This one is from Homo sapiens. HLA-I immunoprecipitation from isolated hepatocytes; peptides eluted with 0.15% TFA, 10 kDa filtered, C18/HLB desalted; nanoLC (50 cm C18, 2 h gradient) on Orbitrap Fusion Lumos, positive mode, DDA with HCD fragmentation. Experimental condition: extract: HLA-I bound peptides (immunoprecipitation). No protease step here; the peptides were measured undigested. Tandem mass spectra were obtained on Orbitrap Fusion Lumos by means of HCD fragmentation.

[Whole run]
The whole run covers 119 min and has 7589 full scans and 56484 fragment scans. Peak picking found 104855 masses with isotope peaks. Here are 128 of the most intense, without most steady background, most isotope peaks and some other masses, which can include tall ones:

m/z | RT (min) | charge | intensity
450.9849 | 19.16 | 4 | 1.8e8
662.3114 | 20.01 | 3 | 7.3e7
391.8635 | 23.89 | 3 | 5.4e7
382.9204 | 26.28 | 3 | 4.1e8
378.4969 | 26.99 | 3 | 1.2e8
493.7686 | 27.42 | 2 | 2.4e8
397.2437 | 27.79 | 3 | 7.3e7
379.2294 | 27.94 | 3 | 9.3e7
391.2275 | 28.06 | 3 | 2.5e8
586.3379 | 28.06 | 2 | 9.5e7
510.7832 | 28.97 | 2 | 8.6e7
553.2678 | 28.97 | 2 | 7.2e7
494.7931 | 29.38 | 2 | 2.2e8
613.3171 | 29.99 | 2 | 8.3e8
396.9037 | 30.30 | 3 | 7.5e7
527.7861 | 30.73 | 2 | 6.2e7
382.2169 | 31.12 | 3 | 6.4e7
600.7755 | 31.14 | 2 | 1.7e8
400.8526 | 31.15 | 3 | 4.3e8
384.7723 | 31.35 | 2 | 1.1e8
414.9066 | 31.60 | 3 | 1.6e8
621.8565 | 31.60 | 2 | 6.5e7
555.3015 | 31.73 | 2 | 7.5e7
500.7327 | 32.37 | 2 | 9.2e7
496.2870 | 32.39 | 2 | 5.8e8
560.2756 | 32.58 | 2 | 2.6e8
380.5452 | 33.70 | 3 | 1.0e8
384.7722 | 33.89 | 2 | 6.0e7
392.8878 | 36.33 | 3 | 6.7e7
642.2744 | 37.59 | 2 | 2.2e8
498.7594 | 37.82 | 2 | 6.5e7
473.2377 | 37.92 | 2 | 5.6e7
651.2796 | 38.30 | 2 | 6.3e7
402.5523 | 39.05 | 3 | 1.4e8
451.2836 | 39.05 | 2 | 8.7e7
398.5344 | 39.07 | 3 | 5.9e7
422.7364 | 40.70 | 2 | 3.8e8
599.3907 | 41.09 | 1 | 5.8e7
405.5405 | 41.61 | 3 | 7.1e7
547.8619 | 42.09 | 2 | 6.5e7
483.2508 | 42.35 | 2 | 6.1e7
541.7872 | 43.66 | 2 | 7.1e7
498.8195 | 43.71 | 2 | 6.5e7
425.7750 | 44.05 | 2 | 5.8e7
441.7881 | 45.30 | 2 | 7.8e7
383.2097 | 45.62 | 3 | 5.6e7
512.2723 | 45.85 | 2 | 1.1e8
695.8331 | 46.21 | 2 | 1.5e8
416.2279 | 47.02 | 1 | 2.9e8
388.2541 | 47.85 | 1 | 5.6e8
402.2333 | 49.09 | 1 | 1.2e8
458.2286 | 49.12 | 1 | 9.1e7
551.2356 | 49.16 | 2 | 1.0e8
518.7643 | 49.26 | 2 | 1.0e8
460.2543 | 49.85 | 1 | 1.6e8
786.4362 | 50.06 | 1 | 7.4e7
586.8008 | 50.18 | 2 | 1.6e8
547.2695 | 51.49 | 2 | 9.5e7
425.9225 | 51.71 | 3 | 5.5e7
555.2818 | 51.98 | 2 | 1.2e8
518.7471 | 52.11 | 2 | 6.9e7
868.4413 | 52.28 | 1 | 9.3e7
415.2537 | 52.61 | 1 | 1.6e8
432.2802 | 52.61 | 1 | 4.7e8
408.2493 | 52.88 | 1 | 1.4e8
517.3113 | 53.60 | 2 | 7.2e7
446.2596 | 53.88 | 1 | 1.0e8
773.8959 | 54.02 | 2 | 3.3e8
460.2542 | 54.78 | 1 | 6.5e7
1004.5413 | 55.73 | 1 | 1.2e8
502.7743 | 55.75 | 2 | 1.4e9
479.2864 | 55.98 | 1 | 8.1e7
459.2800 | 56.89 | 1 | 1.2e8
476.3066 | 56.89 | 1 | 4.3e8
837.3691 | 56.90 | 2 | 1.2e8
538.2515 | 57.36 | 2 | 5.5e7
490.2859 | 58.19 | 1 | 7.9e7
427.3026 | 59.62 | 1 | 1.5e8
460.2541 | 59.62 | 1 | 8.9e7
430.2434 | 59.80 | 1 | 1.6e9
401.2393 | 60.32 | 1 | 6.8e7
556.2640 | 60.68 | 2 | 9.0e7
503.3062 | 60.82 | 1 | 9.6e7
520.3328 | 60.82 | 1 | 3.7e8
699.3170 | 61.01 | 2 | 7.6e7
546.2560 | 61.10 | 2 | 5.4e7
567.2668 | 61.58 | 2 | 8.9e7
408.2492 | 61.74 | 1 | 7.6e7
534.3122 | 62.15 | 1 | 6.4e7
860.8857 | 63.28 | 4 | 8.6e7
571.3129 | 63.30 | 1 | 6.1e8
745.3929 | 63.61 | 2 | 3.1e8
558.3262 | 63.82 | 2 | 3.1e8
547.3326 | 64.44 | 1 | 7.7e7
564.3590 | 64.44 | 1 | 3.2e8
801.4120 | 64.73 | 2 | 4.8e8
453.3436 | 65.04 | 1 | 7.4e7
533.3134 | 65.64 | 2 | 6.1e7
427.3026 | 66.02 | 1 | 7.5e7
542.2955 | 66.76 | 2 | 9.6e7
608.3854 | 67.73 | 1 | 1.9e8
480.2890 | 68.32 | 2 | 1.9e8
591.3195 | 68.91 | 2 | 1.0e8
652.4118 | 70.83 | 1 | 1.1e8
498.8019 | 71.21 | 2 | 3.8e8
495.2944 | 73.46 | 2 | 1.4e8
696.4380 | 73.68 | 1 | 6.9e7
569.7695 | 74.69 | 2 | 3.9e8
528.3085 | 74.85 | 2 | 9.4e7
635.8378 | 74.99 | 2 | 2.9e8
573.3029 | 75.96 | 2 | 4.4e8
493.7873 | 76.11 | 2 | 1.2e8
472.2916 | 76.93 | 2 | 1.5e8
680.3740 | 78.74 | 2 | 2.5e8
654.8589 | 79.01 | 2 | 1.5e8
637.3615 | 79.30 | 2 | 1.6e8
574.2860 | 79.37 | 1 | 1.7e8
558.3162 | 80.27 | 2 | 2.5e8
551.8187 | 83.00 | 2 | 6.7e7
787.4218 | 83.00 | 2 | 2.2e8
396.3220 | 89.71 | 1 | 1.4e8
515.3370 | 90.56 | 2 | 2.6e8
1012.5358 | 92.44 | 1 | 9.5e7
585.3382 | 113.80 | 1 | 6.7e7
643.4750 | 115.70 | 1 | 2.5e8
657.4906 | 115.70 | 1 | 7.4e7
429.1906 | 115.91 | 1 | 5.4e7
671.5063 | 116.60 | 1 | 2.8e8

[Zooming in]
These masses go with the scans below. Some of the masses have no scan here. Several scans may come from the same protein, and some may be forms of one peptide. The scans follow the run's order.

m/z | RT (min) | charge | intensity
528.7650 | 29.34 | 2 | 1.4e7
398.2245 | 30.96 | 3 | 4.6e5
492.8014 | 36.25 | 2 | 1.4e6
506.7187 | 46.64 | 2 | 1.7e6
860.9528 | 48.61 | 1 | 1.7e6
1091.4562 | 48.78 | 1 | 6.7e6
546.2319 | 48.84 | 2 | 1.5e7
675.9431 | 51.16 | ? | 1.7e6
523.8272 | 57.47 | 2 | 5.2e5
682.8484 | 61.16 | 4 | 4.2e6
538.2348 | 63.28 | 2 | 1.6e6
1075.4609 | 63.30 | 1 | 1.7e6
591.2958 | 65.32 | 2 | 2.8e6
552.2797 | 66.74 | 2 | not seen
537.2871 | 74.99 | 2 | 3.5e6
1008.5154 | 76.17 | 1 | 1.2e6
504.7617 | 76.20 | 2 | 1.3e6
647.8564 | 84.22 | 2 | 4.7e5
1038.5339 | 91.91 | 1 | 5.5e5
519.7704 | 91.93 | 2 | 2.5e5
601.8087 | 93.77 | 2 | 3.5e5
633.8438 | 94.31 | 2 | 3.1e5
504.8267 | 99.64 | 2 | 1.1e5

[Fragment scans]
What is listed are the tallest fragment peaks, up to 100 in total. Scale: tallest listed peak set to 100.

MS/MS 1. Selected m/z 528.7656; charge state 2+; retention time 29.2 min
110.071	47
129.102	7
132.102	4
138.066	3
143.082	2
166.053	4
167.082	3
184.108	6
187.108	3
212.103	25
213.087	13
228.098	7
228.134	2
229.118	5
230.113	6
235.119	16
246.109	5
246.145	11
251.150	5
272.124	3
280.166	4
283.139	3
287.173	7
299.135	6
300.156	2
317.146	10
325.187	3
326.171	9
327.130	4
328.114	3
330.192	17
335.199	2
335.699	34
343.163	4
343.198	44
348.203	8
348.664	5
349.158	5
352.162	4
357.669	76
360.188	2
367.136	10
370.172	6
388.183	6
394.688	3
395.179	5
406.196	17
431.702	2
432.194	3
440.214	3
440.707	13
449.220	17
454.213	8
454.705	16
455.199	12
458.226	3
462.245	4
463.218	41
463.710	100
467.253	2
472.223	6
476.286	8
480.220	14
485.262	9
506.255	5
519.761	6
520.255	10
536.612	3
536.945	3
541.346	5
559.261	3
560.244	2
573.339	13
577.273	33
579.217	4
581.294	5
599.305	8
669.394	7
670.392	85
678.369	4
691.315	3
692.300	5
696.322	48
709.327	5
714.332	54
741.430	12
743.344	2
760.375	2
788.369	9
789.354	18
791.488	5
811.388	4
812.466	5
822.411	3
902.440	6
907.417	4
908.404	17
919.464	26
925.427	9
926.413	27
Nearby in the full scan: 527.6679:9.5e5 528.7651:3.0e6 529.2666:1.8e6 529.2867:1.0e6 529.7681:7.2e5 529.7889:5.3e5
ID: HPLHNDPNL
Confidence in the match: high
Peak identities: {"132.102": "y1", "246.145": "y2", "343.198": "y3", "458.226": "y4", "709.327": "y6", "822.411": "y7", "919.464": "y8", "235.119": "b2", "348.203": "b3", "485.262": "b4", "599.305": "b5", "300.156": "b5++", "714.332": "b6", "357.669": "b6++", "811.388": "b7", "406.196": "b7++", "925.427": "b8", "463.218": "b8++", "228.134": "y2-H2O", "229.118": "y2-NH3", "325.187": "y3-H2O", "326.171": "y3-NH3", "440.214": "y4-H2O", "691.315": "y6-H2O", "692.300": "y6-NH3", "902.440": "y8-NH3", "330.192": "b3-H2O", "467.253": "b4-H2O", "581.294": "b5-H2O", "696.322": "b6-H2O", "348.664": "b6-H2O++", "349.158": "b6-NH3++", "907.417": "b8-H2O", "908.404": "b8-NH3", "454.213": "b8-H2O++", "454.705": "b8-NH3++", "519.761": "precursor-H2O++", "520.255": "precursor-NH3++", "184.108": "internal PN-CO", "212.103": "internal PN", "213.087": "internal DP", "251.150": "internal LH", "327.130": "internal NDP", "367.136": "internal HND", "462.245": "internal PLHN", "480.220": "internal LHND", "577.273": "internal PLHND", "110.071": "Imm-H"}

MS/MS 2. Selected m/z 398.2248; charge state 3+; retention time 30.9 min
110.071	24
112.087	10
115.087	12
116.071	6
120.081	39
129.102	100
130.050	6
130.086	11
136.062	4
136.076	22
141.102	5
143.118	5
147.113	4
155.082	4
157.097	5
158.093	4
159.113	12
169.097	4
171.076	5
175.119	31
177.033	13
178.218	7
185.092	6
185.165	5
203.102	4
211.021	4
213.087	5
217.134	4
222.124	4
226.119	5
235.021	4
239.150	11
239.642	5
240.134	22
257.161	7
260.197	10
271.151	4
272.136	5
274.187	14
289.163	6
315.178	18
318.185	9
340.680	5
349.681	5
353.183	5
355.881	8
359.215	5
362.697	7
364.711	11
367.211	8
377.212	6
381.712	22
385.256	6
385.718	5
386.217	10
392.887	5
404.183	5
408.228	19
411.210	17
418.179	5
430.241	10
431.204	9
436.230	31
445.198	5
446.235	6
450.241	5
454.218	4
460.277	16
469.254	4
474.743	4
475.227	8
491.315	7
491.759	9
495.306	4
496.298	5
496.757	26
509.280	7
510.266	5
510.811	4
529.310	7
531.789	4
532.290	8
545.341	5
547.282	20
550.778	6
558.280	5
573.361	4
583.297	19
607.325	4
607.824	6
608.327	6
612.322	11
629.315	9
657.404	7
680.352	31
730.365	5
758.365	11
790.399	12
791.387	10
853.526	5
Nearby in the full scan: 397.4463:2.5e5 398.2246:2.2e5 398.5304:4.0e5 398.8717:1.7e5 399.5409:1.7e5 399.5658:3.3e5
ID: KQKQPFFNR
Confidence in the match: high
Peak identities: {"175.119": "y1", "289.163": "y2", "436.230": "y3", "583.297": "y4", "680.352": "y5", "340.680": "y5++", "257.161": "b2", "385.256": "b3", "158.093": "y1-NH3", "271.151": "y2-H2O", "272.136": "y2-NH3", "791.387": "y6-NH3", "239.150": "b2-H2O", "240.134": "b2-NH3", "120.081": "b2-H2O++", "495.306": "b4-H2O", "112.087": "Imm-R-NH3"}

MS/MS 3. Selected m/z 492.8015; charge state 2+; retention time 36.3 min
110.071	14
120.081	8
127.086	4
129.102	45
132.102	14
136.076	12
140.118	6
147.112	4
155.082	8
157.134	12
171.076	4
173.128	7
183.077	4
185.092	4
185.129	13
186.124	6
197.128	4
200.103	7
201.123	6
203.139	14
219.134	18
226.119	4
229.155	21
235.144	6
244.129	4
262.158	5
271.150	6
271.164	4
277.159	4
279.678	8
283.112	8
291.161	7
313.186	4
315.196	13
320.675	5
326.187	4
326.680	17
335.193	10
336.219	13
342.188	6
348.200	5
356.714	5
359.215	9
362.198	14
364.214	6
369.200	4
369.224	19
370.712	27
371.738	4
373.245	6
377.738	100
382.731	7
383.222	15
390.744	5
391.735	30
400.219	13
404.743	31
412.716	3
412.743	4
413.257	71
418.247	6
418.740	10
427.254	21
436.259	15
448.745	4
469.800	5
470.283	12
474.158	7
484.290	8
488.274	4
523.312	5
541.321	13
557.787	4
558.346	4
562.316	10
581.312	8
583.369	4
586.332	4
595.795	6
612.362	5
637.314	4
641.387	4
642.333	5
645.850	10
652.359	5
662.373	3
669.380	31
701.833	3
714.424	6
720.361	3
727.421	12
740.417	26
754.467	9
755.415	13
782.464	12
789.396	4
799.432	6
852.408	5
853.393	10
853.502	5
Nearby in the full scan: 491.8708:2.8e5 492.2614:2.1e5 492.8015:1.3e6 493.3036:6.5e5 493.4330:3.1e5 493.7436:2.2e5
ID: NRAKAQIAL
Confidence in the match: high
Peak identities: {"132.102": "y1", "203.139": "y2", "271.150": "b2", "342.188": "b3", "470.283": "b4", "541.321": "b5", "271.164": "b5++", "669.380": "b6", "335.193": "b6++", "782.464": "b7", "391.735": "b7++", "853.502": "b8", "427.254": "b8++", "185.129": "y2-H2O", "523.312": "b5-H2O", "262.158": "b5-H2O++", "652.359": "b6-NH3", "326.187": "b6-H2O++", "326.680": "b6-NH3++", "382.731": "b7-H2O++", "383.222": "b7-NH3++", "418.247": "b8-H2O++", "418.740": "b8-NH3++", "641.387": "a6", "754.467": "a7", "484.290": "precursor-NH3++", "313.186": "internal AQI"}

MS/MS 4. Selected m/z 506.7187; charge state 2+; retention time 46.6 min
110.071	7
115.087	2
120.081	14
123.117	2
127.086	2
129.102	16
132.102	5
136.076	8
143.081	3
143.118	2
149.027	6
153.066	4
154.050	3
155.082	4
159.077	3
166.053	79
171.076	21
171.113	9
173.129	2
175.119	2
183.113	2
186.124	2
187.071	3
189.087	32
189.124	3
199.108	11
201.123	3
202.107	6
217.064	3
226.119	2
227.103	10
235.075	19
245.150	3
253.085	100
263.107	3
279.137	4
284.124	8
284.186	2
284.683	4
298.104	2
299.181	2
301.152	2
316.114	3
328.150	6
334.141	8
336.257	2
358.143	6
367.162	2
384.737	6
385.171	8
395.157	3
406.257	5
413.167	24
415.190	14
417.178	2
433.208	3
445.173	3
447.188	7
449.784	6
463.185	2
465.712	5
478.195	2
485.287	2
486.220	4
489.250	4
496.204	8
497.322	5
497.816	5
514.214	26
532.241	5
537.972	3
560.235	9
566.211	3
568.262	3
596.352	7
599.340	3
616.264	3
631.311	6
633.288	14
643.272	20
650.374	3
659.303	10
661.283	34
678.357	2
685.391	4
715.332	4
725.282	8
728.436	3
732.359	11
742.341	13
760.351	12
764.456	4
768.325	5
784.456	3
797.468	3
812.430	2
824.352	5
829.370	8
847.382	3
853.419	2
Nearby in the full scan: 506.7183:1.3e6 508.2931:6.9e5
ID: TPEGEFVSM(ox)
Confidence in the match: high
Peak identities: {"166.053": "y1", "253.085": "y2", "199.108": "b2", "328.150": "b3", "385.171": "b4", "514.214": "b5", "661.283": "b6", "760.351": "b7", "847.382": "b8", "189.087": "y2-CH4SO", "235.075": "y2-H2O", "334.141": "y3-H2O", "367.162": "b4-H2O", "496.204": "b5-H2O", "643.272": "b6-H2O", "742.341": "b7-H2O", "829.370": "b8-H2O", "171.113": "a2", "486.220": "a5", "633.288": "a6", "732.359": "a7", "159.077": "internal EG-CO", "187.071": "internal EG", "227.103": "internal PE", "284.124": "internal PEG", "298.104": "internal EGE-H2O", "316.114": "internal EGE", "413.167": "internal PEGE", "433.208": "internal GEFV", "463.185": "internal EGEF", "560.235": "internal PEGEF", "659.303": "internal PEGEFV", "120.081": "Imm-F"}

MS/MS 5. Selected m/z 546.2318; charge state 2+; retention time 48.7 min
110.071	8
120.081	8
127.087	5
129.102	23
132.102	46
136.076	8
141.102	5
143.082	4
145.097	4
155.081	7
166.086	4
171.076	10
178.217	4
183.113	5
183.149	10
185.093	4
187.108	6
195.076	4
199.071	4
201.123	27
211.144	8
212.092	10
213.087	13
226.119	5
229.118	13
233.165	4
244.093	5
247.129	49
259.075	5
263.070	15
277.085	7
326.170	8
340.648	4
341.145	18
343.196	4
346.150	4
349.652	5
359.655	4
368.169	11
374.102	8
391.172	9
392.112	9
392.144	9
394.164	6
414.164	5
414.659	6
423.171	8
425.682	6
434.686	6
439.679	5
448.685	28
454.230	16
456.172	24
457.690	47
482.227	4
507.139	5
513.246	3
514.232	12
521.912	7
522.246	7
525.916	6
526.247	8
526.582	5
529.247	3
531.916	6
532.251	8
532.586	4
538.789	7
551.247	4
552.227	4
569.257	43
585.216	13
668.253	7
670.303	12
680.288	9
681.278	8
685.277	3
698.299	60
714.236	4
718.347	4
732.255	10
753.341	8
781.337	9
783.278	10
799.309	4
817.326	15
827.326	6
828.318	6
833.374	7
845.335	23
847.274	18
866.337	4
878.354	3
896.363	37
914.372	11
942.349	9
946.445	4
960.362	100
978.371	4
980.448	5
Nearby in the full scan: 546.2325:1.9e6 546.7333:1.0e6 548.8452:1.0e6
ID: LPDQDEM(ox)DL
Confidence in the match: high
Peak identities: {"132.102": "y1", "247.129": "y2", "394.164": "y3", "978.371": "y8", "211.144": "b2", "326.170": "b3", "454.230": "b4", "569.257": "b5", "698.299": "b6", "845.335": "b7", "960.362": "b8", "229.118": "y2-H2O", "817.326": "y7-CH4SO", "914.372": "y8-CH4SO", "551.247": "b5-H2O", "552.227": "b5-NH3", "680.288": "b6-H2O", "681.278": "b6-NH3", "781.337": "b7-CH4SO", "827.326": "b7-H2O", "896.363": "b8-CH4SO", "942.349": "b8-H2O", "183.149": "a2", "670.303": "a6", "514.232": "precursor-CH4SO++", "341.145": "internal PDQ", "374.102": "internal DEM(ox)-H2O", "392.112": "internal DEM(ox)", "456.172": "internal PDQD", "507.139": "internal DEM(ox)D", "585.216": "internal PDQDE", "732.255": "internal PDQDEM(ox)"}

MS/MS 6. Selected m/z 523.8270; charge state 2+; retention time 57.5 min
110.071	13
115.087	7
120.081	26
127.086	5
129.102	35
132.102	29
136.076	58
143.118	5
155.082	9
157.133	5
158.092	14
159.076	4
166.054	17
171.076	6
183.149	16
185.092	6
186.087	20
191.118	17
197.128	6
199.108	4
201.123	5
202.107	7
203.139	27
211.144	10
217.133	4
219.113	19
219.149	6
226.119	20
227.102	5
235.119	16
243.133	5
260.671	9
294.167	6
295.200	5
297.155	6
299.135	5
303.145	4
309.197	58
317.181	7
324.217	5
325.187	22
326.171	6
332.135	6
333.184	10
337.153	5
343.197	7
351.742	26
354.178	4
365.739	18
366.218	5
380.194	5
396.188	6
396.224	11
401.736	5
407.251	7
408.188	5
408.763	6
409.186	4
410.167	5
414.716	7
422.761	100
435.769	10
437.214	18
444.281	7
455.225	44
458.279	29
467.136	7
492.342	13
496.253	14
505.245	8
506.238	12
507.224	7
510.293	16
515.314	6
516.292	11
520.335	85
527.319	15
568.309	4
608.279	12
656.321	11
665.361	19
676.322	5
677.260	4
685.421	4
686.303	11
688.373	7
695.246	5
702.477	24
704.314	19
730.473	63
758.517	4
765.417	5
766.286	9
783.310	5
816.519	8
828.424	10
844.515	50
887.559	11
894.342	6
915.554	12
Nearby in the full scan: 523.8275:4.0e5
ID: HRIIPINAL
Confidence in the match: high
Peak identities: {"132.102": "y1", "203.139": "y2", "317.181": "y3", "527.319": "y5", "294.167": "b2", "407.251": "b3", "520.335": "b4", "260.671": "b4++", "309.197": "b5++", "730.473": "b6", "365.739": "b6++", "844.515": "b7", "422.761": "b7++", "915.554": "b8", "458.279": "b8++", "510.293": "y5-NH3", "492.342": "a4", "702.477": "a6", "816.519": "a7", "887.559": "a8", "515.314": "precursor-NH3++", "325.187": "internal PIN", "396.224": "internal PINA", "110.071": "Imm-H"}

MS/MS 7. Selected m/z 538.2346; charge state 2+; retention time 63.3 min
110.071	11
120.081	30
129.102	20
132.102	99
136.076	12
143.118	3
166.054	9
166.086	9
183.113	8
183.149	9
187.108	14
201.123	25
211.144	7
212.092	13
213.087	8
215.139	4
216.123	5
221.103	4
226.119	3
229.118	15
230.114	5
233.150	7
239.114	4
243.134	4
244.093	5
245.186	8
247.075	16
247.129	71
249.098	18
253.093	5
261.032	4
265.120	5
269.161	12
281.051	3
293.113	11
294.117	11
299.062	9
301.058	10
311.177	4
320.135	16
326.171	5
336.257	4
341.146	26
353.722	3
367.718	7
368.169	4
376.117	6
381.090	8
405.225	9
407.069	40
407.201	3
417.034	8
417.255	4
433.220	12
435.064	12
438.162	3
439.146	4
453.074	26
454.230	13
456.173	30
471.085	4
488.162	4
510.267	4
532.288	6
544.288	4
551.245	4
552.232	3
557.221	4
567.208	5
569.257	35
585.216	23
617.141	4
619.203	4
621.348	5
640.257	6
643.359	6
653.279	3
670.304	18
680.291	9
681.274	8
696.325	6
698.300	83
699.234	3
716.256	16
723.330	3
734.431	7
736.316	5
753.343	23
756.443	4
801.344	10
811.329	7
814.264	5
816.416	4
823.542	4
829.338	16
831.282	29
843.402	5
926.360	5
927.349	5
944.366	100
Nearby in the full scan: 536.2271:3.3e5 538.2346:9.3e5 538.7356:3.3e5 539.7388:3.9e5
Against scan 5, the neutral mass is about 15.99 Da lighter. Shared peaks include that scan's b2, b3, b4, b5, b6, y1 and y2. Moved by the same mass: scan 5's b7 to 829.338, b8 to 944.366.
ID: LPDQDEMDL
Confidence in the match: fairly high
Runners-up: PLDQDEMDL (very low)
Peak identities for the leading candidate: {"132.102": "y1", "247.129": "y2", "211.144": "b2", "326.171": "b3", "454.230": "b4", "569.257": "b5", "698.300": "b6", "829.338": "b7", "944.366": "b8", "229.118": "y2-H2O", "551.245": "b5-H2O", "552.232": "b5-NH3", "680.291": "b6-H2O", "681.274": "b6-NH3", "811.329": "b7-H2O", "926.360": "b8-H2O", "927.349": "b8-NH3", "183.149": "a2", "670.304": "a6", "801.344": "a7", "341.146": "internal PDQ", "376.117": "internal DEM", "456.173": "internal PDQD", "488.162": "internal DQDE", "585.216": "internal PDQDE", "716.256": "internal PDQDEM"}

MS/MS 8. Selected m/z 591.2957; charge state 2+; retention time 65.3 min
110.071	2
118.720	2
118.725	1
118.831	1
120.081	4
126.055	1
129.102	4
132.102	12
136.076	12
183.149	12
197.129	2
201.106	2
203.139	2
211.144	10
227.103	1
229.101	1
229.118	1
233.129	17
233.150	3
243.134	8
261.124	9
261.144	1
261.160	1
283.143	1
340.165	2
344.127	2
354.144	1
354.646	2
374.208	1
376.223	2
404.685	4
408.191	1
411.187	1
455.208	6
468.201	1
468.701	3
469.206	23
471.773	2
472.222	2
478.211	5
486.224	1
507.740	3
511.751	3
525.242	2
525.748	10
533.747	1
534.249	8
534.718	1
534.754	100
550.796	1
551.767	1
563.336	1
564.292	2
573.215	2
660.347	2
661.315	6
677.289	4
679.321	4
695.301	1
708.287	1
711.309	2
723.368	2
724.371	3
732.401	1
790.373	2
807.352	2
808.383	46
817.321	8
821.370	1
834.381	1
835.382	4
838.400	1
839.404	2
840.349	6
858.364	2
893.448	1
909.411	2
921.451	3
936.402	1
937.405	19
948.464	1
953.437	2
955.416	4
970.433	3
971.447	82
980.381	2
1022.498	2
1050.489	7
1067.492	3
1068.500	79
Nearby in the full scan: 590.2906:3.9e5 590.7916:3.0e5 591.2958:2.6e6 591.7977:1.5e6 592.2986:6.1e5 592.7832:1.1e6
ID: IPYFRDEEL
Confidence in the match: high
Peak identities: {"132.102": "y1", "261.144": "y2", "661.315": "y5", "808.383": "y6", "971.447": "y7", "486.224": "y7++", "1068.500": "y8", "534.754": "y8++", "211.144": "b2", "374.208": "b3", "921.451": "b7", "1050.489": "b8", "525.748": "b8++", "243.134": "y2-H2O", "790.373": "y6-H2O", "953.437": "y7-H2O", "660.347": "b5-NH3", "183.149": "a2", "893.448": "a7", "1022.498": "a8", "233.129": "internal PY-CO", "261.124": "internal PY", "408.191": "internal PYF", "564.292": "internal PYFR", "679.321": "internal PYFRD", "120.081": "Imm-F", "136.076": "Imm-Y"}

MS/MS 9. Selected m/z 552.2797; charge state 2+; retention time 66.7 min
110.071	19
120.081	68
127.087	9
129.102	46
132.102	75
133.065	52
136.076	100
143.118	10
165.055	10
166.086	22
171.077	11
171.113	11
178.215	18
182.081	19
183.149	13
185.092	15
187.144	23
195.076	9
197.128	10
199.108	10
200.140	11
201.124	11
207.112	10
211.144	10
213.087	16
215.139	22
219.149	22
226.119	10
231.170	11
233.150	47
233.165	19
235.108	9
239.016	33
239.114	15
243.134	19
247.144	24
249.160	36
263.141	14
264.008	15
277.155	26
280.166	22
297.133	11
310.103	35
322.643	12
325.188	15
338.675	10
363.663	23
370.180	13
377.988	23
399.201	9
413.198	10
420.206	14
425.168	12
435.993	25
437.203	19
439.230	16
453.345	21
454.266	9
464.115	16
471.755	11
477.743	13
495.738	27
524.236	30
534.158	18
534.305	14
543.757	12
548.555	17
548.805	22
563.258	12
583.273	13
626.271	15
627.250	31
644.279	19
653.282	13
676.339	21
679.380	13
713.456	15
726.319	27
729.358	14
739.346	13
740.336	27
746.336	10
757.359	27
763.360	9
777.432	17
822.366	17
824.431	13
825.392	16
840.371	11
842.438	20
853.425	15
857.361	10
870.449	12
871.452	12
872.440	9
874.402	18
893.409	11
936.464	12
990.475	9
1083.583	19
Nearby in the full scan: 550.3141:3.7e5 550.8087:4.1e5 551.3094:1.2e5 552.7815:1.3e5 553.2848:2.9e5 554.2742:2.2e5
ID: PDNVHYVFL
Confidence in the match: medium
Peak identities: {"132.102": "y1", "777.432": "y6", "213.087": "b2", "563.258": "b5", "726.319": "b6", "363.663": "b6++", "825.392": "b7", "413.198": "b7++", "195.076": "b2-H2O", "310.103": "b3-NH3", "185.092": "a2", "110.071": "Imm-H", "120.081": "Imm-F", "136.076": "Imm-Y"}

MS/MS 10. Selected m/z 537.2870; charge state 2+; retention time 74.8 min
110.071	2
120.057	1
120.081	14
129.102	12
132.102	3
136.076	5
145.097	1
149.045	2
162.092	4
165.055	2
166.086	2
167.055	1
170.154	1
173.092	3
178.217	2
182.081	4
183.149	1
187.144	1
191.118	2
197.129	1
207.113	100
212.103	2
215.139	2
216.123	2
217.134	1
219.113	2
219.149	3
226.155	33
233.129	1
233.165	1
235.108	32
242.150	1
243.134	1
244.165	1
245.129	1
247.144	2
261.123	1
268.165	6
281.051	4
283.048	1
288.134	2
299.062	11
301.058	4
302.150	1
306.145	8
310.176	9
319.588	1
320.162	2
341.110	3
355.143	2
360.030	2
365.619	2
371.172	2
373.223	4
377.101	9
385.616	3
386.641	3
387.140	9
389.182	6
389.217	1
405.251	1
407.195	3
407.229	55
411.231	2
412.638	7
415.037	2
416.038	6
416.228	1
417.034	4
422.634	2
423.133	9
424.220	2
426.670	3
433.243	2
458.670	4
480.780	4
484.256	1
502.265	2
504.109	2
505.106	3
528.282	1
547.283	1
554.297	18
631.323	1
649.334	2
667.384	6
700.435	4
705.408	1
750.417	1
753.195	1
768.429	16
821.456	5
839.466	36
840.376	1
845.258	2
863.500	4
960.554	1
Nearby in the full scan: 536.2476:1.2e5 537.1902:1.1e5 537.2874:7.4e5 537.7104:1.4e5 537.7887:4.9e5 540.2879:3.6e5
ID: SFATLFPKY
Confidence in the match: high
Peak identities: {"182.081": "y1", "310.176": "y2", "407.229": "y3", "554.297": "y4", "667.384": "y5", "768.429": "y6", "839.466": "y7", "235.108": "b2", "306.145": "b3", "407.195": "b4", "389.217": "y3-H2O", "750.417": "y6-H2O", "821.456": "y7-H2O", "411.231": "y7-H2O++", "288.134": "b3-H2O", "389.182": "b4-H2O", "502.265": "b5-H2O", "649.334": "b6-H2O", "207.113": "a2", "528.282": "precursor-H2O++", "145.097": "internal AT-CO", "173.092": "internal AT", "187.144": "internal TL-CO", "191.118": "internal FA-CO", "197.129": "internal TL-H2O", "215.139": "internal TL", "217.134": "internal FP-CO", "219.113": "internal FA", "226.155": "internal PK", "245.129": "internal FP", "302.150": "internal FAT-H2O", "320.162": "internal FAT", "373.223": "internal FPK", "433.243": "internal FATL", "120.081": "Imm-F", "136.076": "Imm-Y"}

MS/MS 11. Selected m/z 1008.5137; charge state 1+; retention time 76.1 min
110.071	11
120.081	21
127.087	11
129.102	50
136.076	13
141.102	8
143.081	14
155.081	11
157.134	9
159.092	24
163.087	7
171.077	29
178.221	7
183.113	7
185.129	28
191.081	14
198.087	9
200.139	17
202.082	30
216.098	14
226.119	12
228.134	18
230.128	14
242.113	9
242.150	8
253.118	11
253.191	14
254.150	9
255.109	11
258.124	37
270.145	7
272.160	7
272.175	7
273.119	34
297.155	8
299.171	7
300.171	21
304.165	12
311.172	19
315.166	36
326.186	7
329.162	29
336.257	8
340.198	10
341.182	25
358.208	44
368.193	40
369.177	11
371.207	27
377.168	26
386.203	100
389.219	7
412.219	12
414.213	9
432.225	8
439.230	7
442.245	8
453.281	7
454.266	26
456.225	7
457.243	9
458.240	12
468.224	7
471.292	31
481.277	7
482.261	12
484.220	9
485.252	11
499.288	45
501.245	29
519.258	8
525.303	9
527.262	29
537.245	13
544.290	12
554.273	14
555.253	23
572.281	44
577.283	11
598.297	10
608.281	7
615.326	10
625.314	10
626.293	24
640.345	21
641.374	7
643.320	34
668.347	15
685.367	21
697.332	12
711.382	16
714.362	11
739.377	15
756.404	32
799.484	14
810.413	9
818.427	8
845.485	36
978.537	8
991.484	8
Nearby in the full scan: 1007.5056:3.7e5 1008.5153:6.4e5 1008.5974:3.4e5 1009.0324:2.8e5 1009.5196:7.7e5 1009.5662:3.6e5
ID: IASNIWAAY
Confidence in the match: fairly high
Peak identities: {"253.118": "y2", "185.129": "b2", "272.160": "b3", "386.203": "b4", "499.288": "b5", "685.367": "b6", "756.404": "b7", "368.193": "b4-H2O", "369.177": "b4-NH3", "481.277": "b5-H2O", "482.261": "b5-NH3", "668.347": "b6-NH3", "739.377": "b7-NH3", "810.413": "b8-NH3", "157.134": "a2", "358.208": "a4", "471.292": "a5", "991.484": "precursor-NH3", "255.109": "internal ASN-H2O", "273.119": "internal ASN", "297.155": "internal SNI-H2O", "315.166": "internal SNI", "329.162": "internal WAA", "371.207": "internal IWA", "414.213": "internal NIW", "442.245": "internal IWAA", "485.252": "internal NIWA", "501.245": "internal SNIW", "136.076": "Imm-Y", "159.092": "Imm-W"}

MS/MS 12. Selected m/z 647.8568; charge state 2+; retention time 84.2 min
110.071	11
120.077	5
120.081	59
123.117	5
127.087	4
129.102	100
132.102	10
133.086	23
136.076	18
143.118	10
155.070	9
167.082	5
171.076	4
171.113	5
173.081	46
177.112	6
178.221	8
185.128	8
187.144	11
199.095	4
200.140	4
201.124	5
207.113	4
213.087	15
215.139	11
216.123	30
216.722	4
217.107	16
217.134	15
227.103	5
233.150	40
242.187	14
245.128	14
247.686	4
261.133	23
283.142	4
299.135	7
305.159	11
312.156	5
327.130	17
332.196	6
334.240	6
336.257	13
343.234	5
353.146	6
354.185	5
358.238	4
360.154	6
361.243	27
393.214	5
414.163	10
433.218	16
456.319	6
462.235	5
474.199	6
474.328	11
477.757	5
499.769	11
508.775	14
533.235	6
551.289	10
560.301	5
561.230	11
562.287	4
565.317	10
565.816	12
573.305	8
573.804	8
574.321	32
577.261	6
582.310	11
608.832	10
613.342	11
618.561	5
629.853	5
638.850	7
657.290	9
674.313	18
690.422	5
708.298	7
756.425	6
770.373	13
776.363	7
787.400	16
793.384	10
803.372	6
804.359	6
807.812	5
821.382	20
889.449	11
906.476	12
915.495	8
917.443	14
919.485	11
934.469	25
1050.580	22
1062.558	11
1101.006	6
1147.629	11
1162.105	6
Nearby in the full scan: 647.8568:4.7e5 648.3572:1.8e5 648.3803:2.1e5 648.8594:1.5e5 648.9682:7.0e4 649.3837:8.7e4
ID: FPDNSFLLKTL
Confidence in the match: high
Peak identities: {"132.102": "y1", "233.150": "y2", "361.243": "y3", "474.328": "y4", "1050.580": "y9", "1147.629": "y10", "574.321": "y10++", "245.128": "b2", "360.154": "b3", "474.199": "b4", "561.230": "b5", "708.298": "b6", "821.382": "b7", "934.469": "b8", "1062.558": "b9", "582.310": "b10++", "215.139": "y2-H2O", "343.234": "y3-H2O", "456.319": "y4-H2O", "565.317": "y10-H2O++", "565.816": "y10-NH3++", "803.372": "b7-H2O", "804.359": "b7-NH3", "917.443": "b8-NH3", "573.305": "b10-H2O++", "217.134": "a2", "533.235": "a5", "793.384": "a7", "906.476": "a8", "638.850": "precursor-H2O++", "327.130": "internal PDN", "414.163": "internal PDNS", "462.235": "internal NSFL", "674.313": "internal PDNSFL", "120.081": "Imm-F", "573.804": "b10-H2O++ isotope"}

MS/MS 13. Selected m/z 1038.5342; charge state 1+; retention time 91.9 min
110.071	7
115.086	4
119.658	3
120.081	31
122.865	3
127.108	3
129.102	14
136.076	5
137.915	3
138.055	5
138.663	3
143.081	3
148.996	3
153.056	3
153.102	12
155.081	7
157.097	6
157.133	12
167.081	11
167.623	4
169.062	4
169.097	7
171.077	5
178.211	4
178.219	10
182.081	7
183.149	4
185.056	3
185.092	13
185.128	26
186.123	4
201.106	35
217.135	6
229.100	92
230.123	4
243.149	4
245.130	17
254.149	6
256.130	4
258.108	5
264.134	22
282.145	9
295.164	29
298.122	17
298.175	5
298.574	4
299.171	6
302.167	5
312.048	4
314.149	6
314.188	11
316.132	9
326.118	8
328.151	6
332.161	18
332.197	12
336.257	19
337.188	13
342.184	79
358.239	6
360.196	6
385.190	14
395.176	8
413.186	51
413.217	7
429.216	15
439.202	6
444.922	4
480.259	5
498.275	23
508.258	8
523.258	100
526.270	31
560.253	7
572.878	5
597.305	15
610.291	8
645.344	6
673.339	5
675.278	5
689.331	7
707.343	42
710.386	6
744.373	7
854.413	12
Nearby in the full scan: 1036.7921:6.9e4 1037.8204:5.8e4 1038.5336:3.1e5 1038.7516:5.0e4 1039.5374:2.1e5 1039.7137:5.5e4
ID: AIFPSPMLY
Confidence in the match: high
Peak identities: {"182.081": "y1", "295.164": "y2", "523.258": "y4", "610.291": "y5", "707.343": "y6", "854.413": "y7", "185.128": "b2", "332.197": "b3", "744.373": "b7", "689.331": "y6-H2O", "498.275": "b5-H2O", "157.133": "a2", "264.134": "internal PSP-H2O", "282.145": "internal PSP", "298.122": "internal SPM-H2O", "314.149": "internal FPS-H2O", "316.132": "internal SPM", "332.161": "internal FPS", "342.184": "internal PML", "413.186": "internal PSPM", "429.216": "internal FPSP", "526.270": "internal PSPML", "120.081": "Imm-F", "136.076": "Imm-Y"}

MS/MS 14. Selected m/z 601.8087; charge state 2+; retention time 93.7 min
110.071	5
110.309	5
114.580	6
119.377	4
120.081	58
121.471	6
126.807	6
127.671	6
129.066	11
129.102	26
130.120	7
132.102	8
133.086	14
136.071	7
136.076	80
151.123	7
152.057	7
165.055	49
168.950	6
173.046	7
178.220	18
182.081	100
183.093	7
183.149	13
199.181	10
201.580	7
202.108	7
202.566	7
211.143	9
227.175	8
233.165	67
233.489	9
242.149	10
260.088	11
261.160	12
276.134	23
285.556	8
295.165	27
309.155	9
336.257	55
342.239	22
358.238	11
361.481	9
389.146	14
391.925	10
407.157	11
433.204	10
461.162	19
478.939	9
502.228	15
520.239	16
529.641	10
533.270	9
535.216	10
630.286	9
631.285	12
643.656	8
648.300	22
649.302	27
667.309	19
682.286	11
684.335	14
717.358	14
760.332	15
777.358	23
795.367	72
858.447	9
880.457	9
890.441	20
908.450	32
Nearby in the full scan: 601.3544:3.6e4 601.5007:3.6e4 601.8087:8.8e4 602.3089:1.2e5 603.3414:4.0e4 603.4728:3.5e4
ID: FIDGSFQLLY
Confidence in the match: high
Peak identities: {"182.081": "y1", "295.165": "y2", "261.160": "b2", "433.204": "b4", "520.239": "b5", "667.309": "b6", "795.367": "b7", "908.450": "b8", "502.228": "b5-H2O", "649.302": "b6-H2O", "777.358": "b7-H2O", "890.441": "b8-H2O", "233.165": "a2", "880.457": "a8", "199.181": "internal LL-CO", "227.175": "internal LL", "242.149": "internal QL", "260.088": "internal DGS", "276.134": "internal FQ", "407.157": "internal DGSF", "120.081": "Imm-F", "136.076": "Imm-Y"}

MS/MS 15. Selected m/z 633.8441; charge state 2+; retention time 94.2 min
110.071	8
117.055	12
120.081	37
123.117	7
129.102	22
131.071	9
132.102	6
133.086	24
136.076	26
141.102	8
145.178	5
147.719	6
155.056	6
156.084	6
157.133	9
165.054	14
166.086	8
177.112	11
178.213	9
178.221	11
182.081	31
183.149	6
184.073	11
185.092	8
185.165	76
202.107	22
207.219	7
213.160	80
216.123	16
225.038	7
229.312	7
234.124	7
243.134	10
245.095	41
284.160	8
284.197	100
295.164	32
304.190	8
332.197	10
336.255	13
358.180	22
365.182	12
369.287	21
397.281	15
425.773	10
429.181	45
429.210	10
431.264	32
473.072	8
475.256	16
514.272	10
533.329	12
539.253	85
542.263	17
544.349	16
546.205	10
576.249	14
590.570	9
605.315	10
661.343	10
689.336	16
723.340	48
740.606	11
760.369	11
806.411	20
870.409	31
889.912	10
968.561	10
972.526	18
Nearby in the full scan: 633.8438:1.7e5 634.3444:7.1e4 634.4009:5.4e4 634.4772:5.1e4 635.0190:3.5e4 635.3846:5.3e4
Against scan 13, the neutral mass is about 228.15 Da heavier. Shared peaks include that scan's y1 and y2. Shifted by that mass: that scan's b7 to 972.526 (b9 here).
ID: IVAIFPSPM(ox)LY
Confidence in the match: high
Peak identities: {"182.081": "y1", "295.164": "y2", "539.253": "y4", "723.340": "y6", "870.409": "y7", "213.160": "b2", "284.197": "b3", "397.281": "b4", "544.349": "b5", "972.526": "b9", "475.256": "y4-CH4SO", "806.411": "y7-CH4SO", "185.165": "a2", "369.287": "a4", "185.092": "internal PS", "245.095": "internal PM(ox)", "332.197": "internal AIF", "358.180": "internal PM(ox)L", "429.181": "internal PSPM(ox)", "429.210": "internal FPSP", "431.264": "internal VAIF", "542.263": "internal PSPM(ox)L", "120.081": "Imm-F", "136.076": "Imm-Y"}

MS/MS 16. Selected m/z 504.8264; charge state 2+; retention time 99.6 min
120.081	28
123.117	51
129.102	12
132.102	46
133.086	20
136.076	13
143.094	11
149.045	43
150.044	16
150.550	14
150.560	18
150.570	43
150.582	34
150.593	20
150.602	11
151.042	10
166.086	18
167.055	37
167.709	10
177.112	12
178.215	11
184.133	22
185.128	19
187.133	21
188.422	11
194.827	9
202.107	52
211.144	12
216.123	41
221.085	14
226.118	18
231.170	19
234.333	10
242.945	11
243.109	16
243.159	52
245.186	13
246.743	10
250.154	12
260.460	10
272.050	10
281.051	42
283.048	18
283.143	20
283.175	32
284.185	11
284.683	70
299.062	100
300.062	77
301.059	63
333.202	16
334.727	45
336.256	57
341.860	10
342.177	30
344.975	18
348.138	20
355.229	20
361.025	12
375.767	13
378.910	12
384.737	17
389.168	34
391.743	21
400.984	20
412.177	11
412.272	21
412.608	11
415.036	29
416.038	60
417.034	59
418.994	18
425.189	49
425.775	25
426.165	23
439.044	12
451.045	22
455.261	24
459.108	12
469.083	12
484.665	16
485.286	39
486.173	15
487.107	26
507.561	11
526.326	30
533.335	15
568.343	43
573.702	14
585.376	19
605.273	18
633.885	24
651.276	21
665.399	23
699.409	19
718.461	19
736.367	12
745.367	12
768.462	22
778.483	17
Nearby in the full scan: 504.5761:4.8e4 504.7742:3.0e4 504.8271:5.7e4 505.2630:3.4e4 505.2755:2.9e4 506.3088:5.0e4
ID: NQVIIPLVL
Confidence in the match: fairly high
Peak identities: {"132.102": "y1", "231.170": "y2", "243.109": "b2", "342.177": "b3", "455.261": "b4", "568.343": "b5", "665.399": "b6", "778.483": "b7"}

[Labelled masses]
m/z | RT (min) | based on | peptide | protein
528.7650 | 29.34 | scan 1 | HPLHNDPNL | MTREX
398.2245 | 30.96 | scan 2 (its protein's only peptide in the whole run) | KQKQPFFNR | CDKN2AIP (rests on one peptide)
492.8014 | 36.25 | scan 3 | NRAKAQIAL | MDH1
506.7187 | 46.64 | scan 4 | TPEGEFVSM(ox) | MDH1
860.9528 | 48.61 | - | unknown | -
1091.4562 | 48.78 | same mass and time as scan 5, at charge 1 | LPDQDEM(ox)DL | NCOA4
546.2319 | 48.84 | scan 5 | LPDQDEM(ox)DL | NCOA4
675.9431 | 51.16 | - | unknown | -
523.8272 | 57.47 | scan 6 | HRIIPINAL | PLCB2
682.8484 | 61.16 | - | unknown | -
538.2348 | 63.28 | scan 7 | LPDQDEMDL | NCOA4
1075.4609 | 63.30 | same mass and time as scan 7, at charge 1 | LPDQDEMDL | NCOA4
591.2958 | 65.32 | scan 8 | IPYFRDEEL | SERPINA3
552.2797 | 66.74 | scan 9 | PDNVHYVFL (uncertain) | MTREX, if the peptide is right
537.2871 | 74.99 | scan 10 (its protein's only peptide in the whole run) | SFATLFPKY | KRR1 (rests on one peptide)
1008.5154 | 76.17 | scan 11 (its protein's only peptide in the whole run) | IASNIWAAY | LAMTOR2 (rests on one peptide)
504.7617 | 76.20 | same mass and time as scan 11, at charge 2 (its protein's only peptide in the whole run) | IASNIWAAY | LAMTOR2 (rests on one peptide)
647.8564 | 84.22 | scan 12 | FPDNSFLLKTL | PLCB2
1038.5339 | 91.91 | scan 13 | AIFPSPMLY | PAPSS2
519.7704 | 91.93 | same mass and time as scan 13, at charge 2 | AIFPSPMLY | PAPSS2
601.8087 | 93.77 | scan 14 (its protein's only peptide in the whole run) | FIDGSFQLLY | TRPV4 (rests on one peptide)
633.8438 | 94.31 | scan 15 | IVAIFPSPM(ox)LY | PAPSS2
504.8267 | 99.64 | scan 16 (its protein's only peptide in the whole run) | NQVIIPLVL | MED8 (rests on one peptide)

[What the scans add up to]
- Scans 3 and 4: 2 peptides of Malate dehydrogenase, cytoplasmic (MDH1, P40925). These scans cover residues 161-169 and 261-269 of its 334 residues.
- Scans 6 and 12: 2 peptides of 1-phosphatidylinositol 4,5-bisphosphate phosphodiesterase beta-2 (PLCB2, Q00722). These scans cover residues 89-99 and 765-773 of its 1185 residues.
- Scans 13 and 15: 2 peptides of Bifunctional 3'-phosphoadenosine 5'-phosphosulfate synthase 2 (PAPSS2, O95340). These scans cover residues 477-487 of its 614 residues.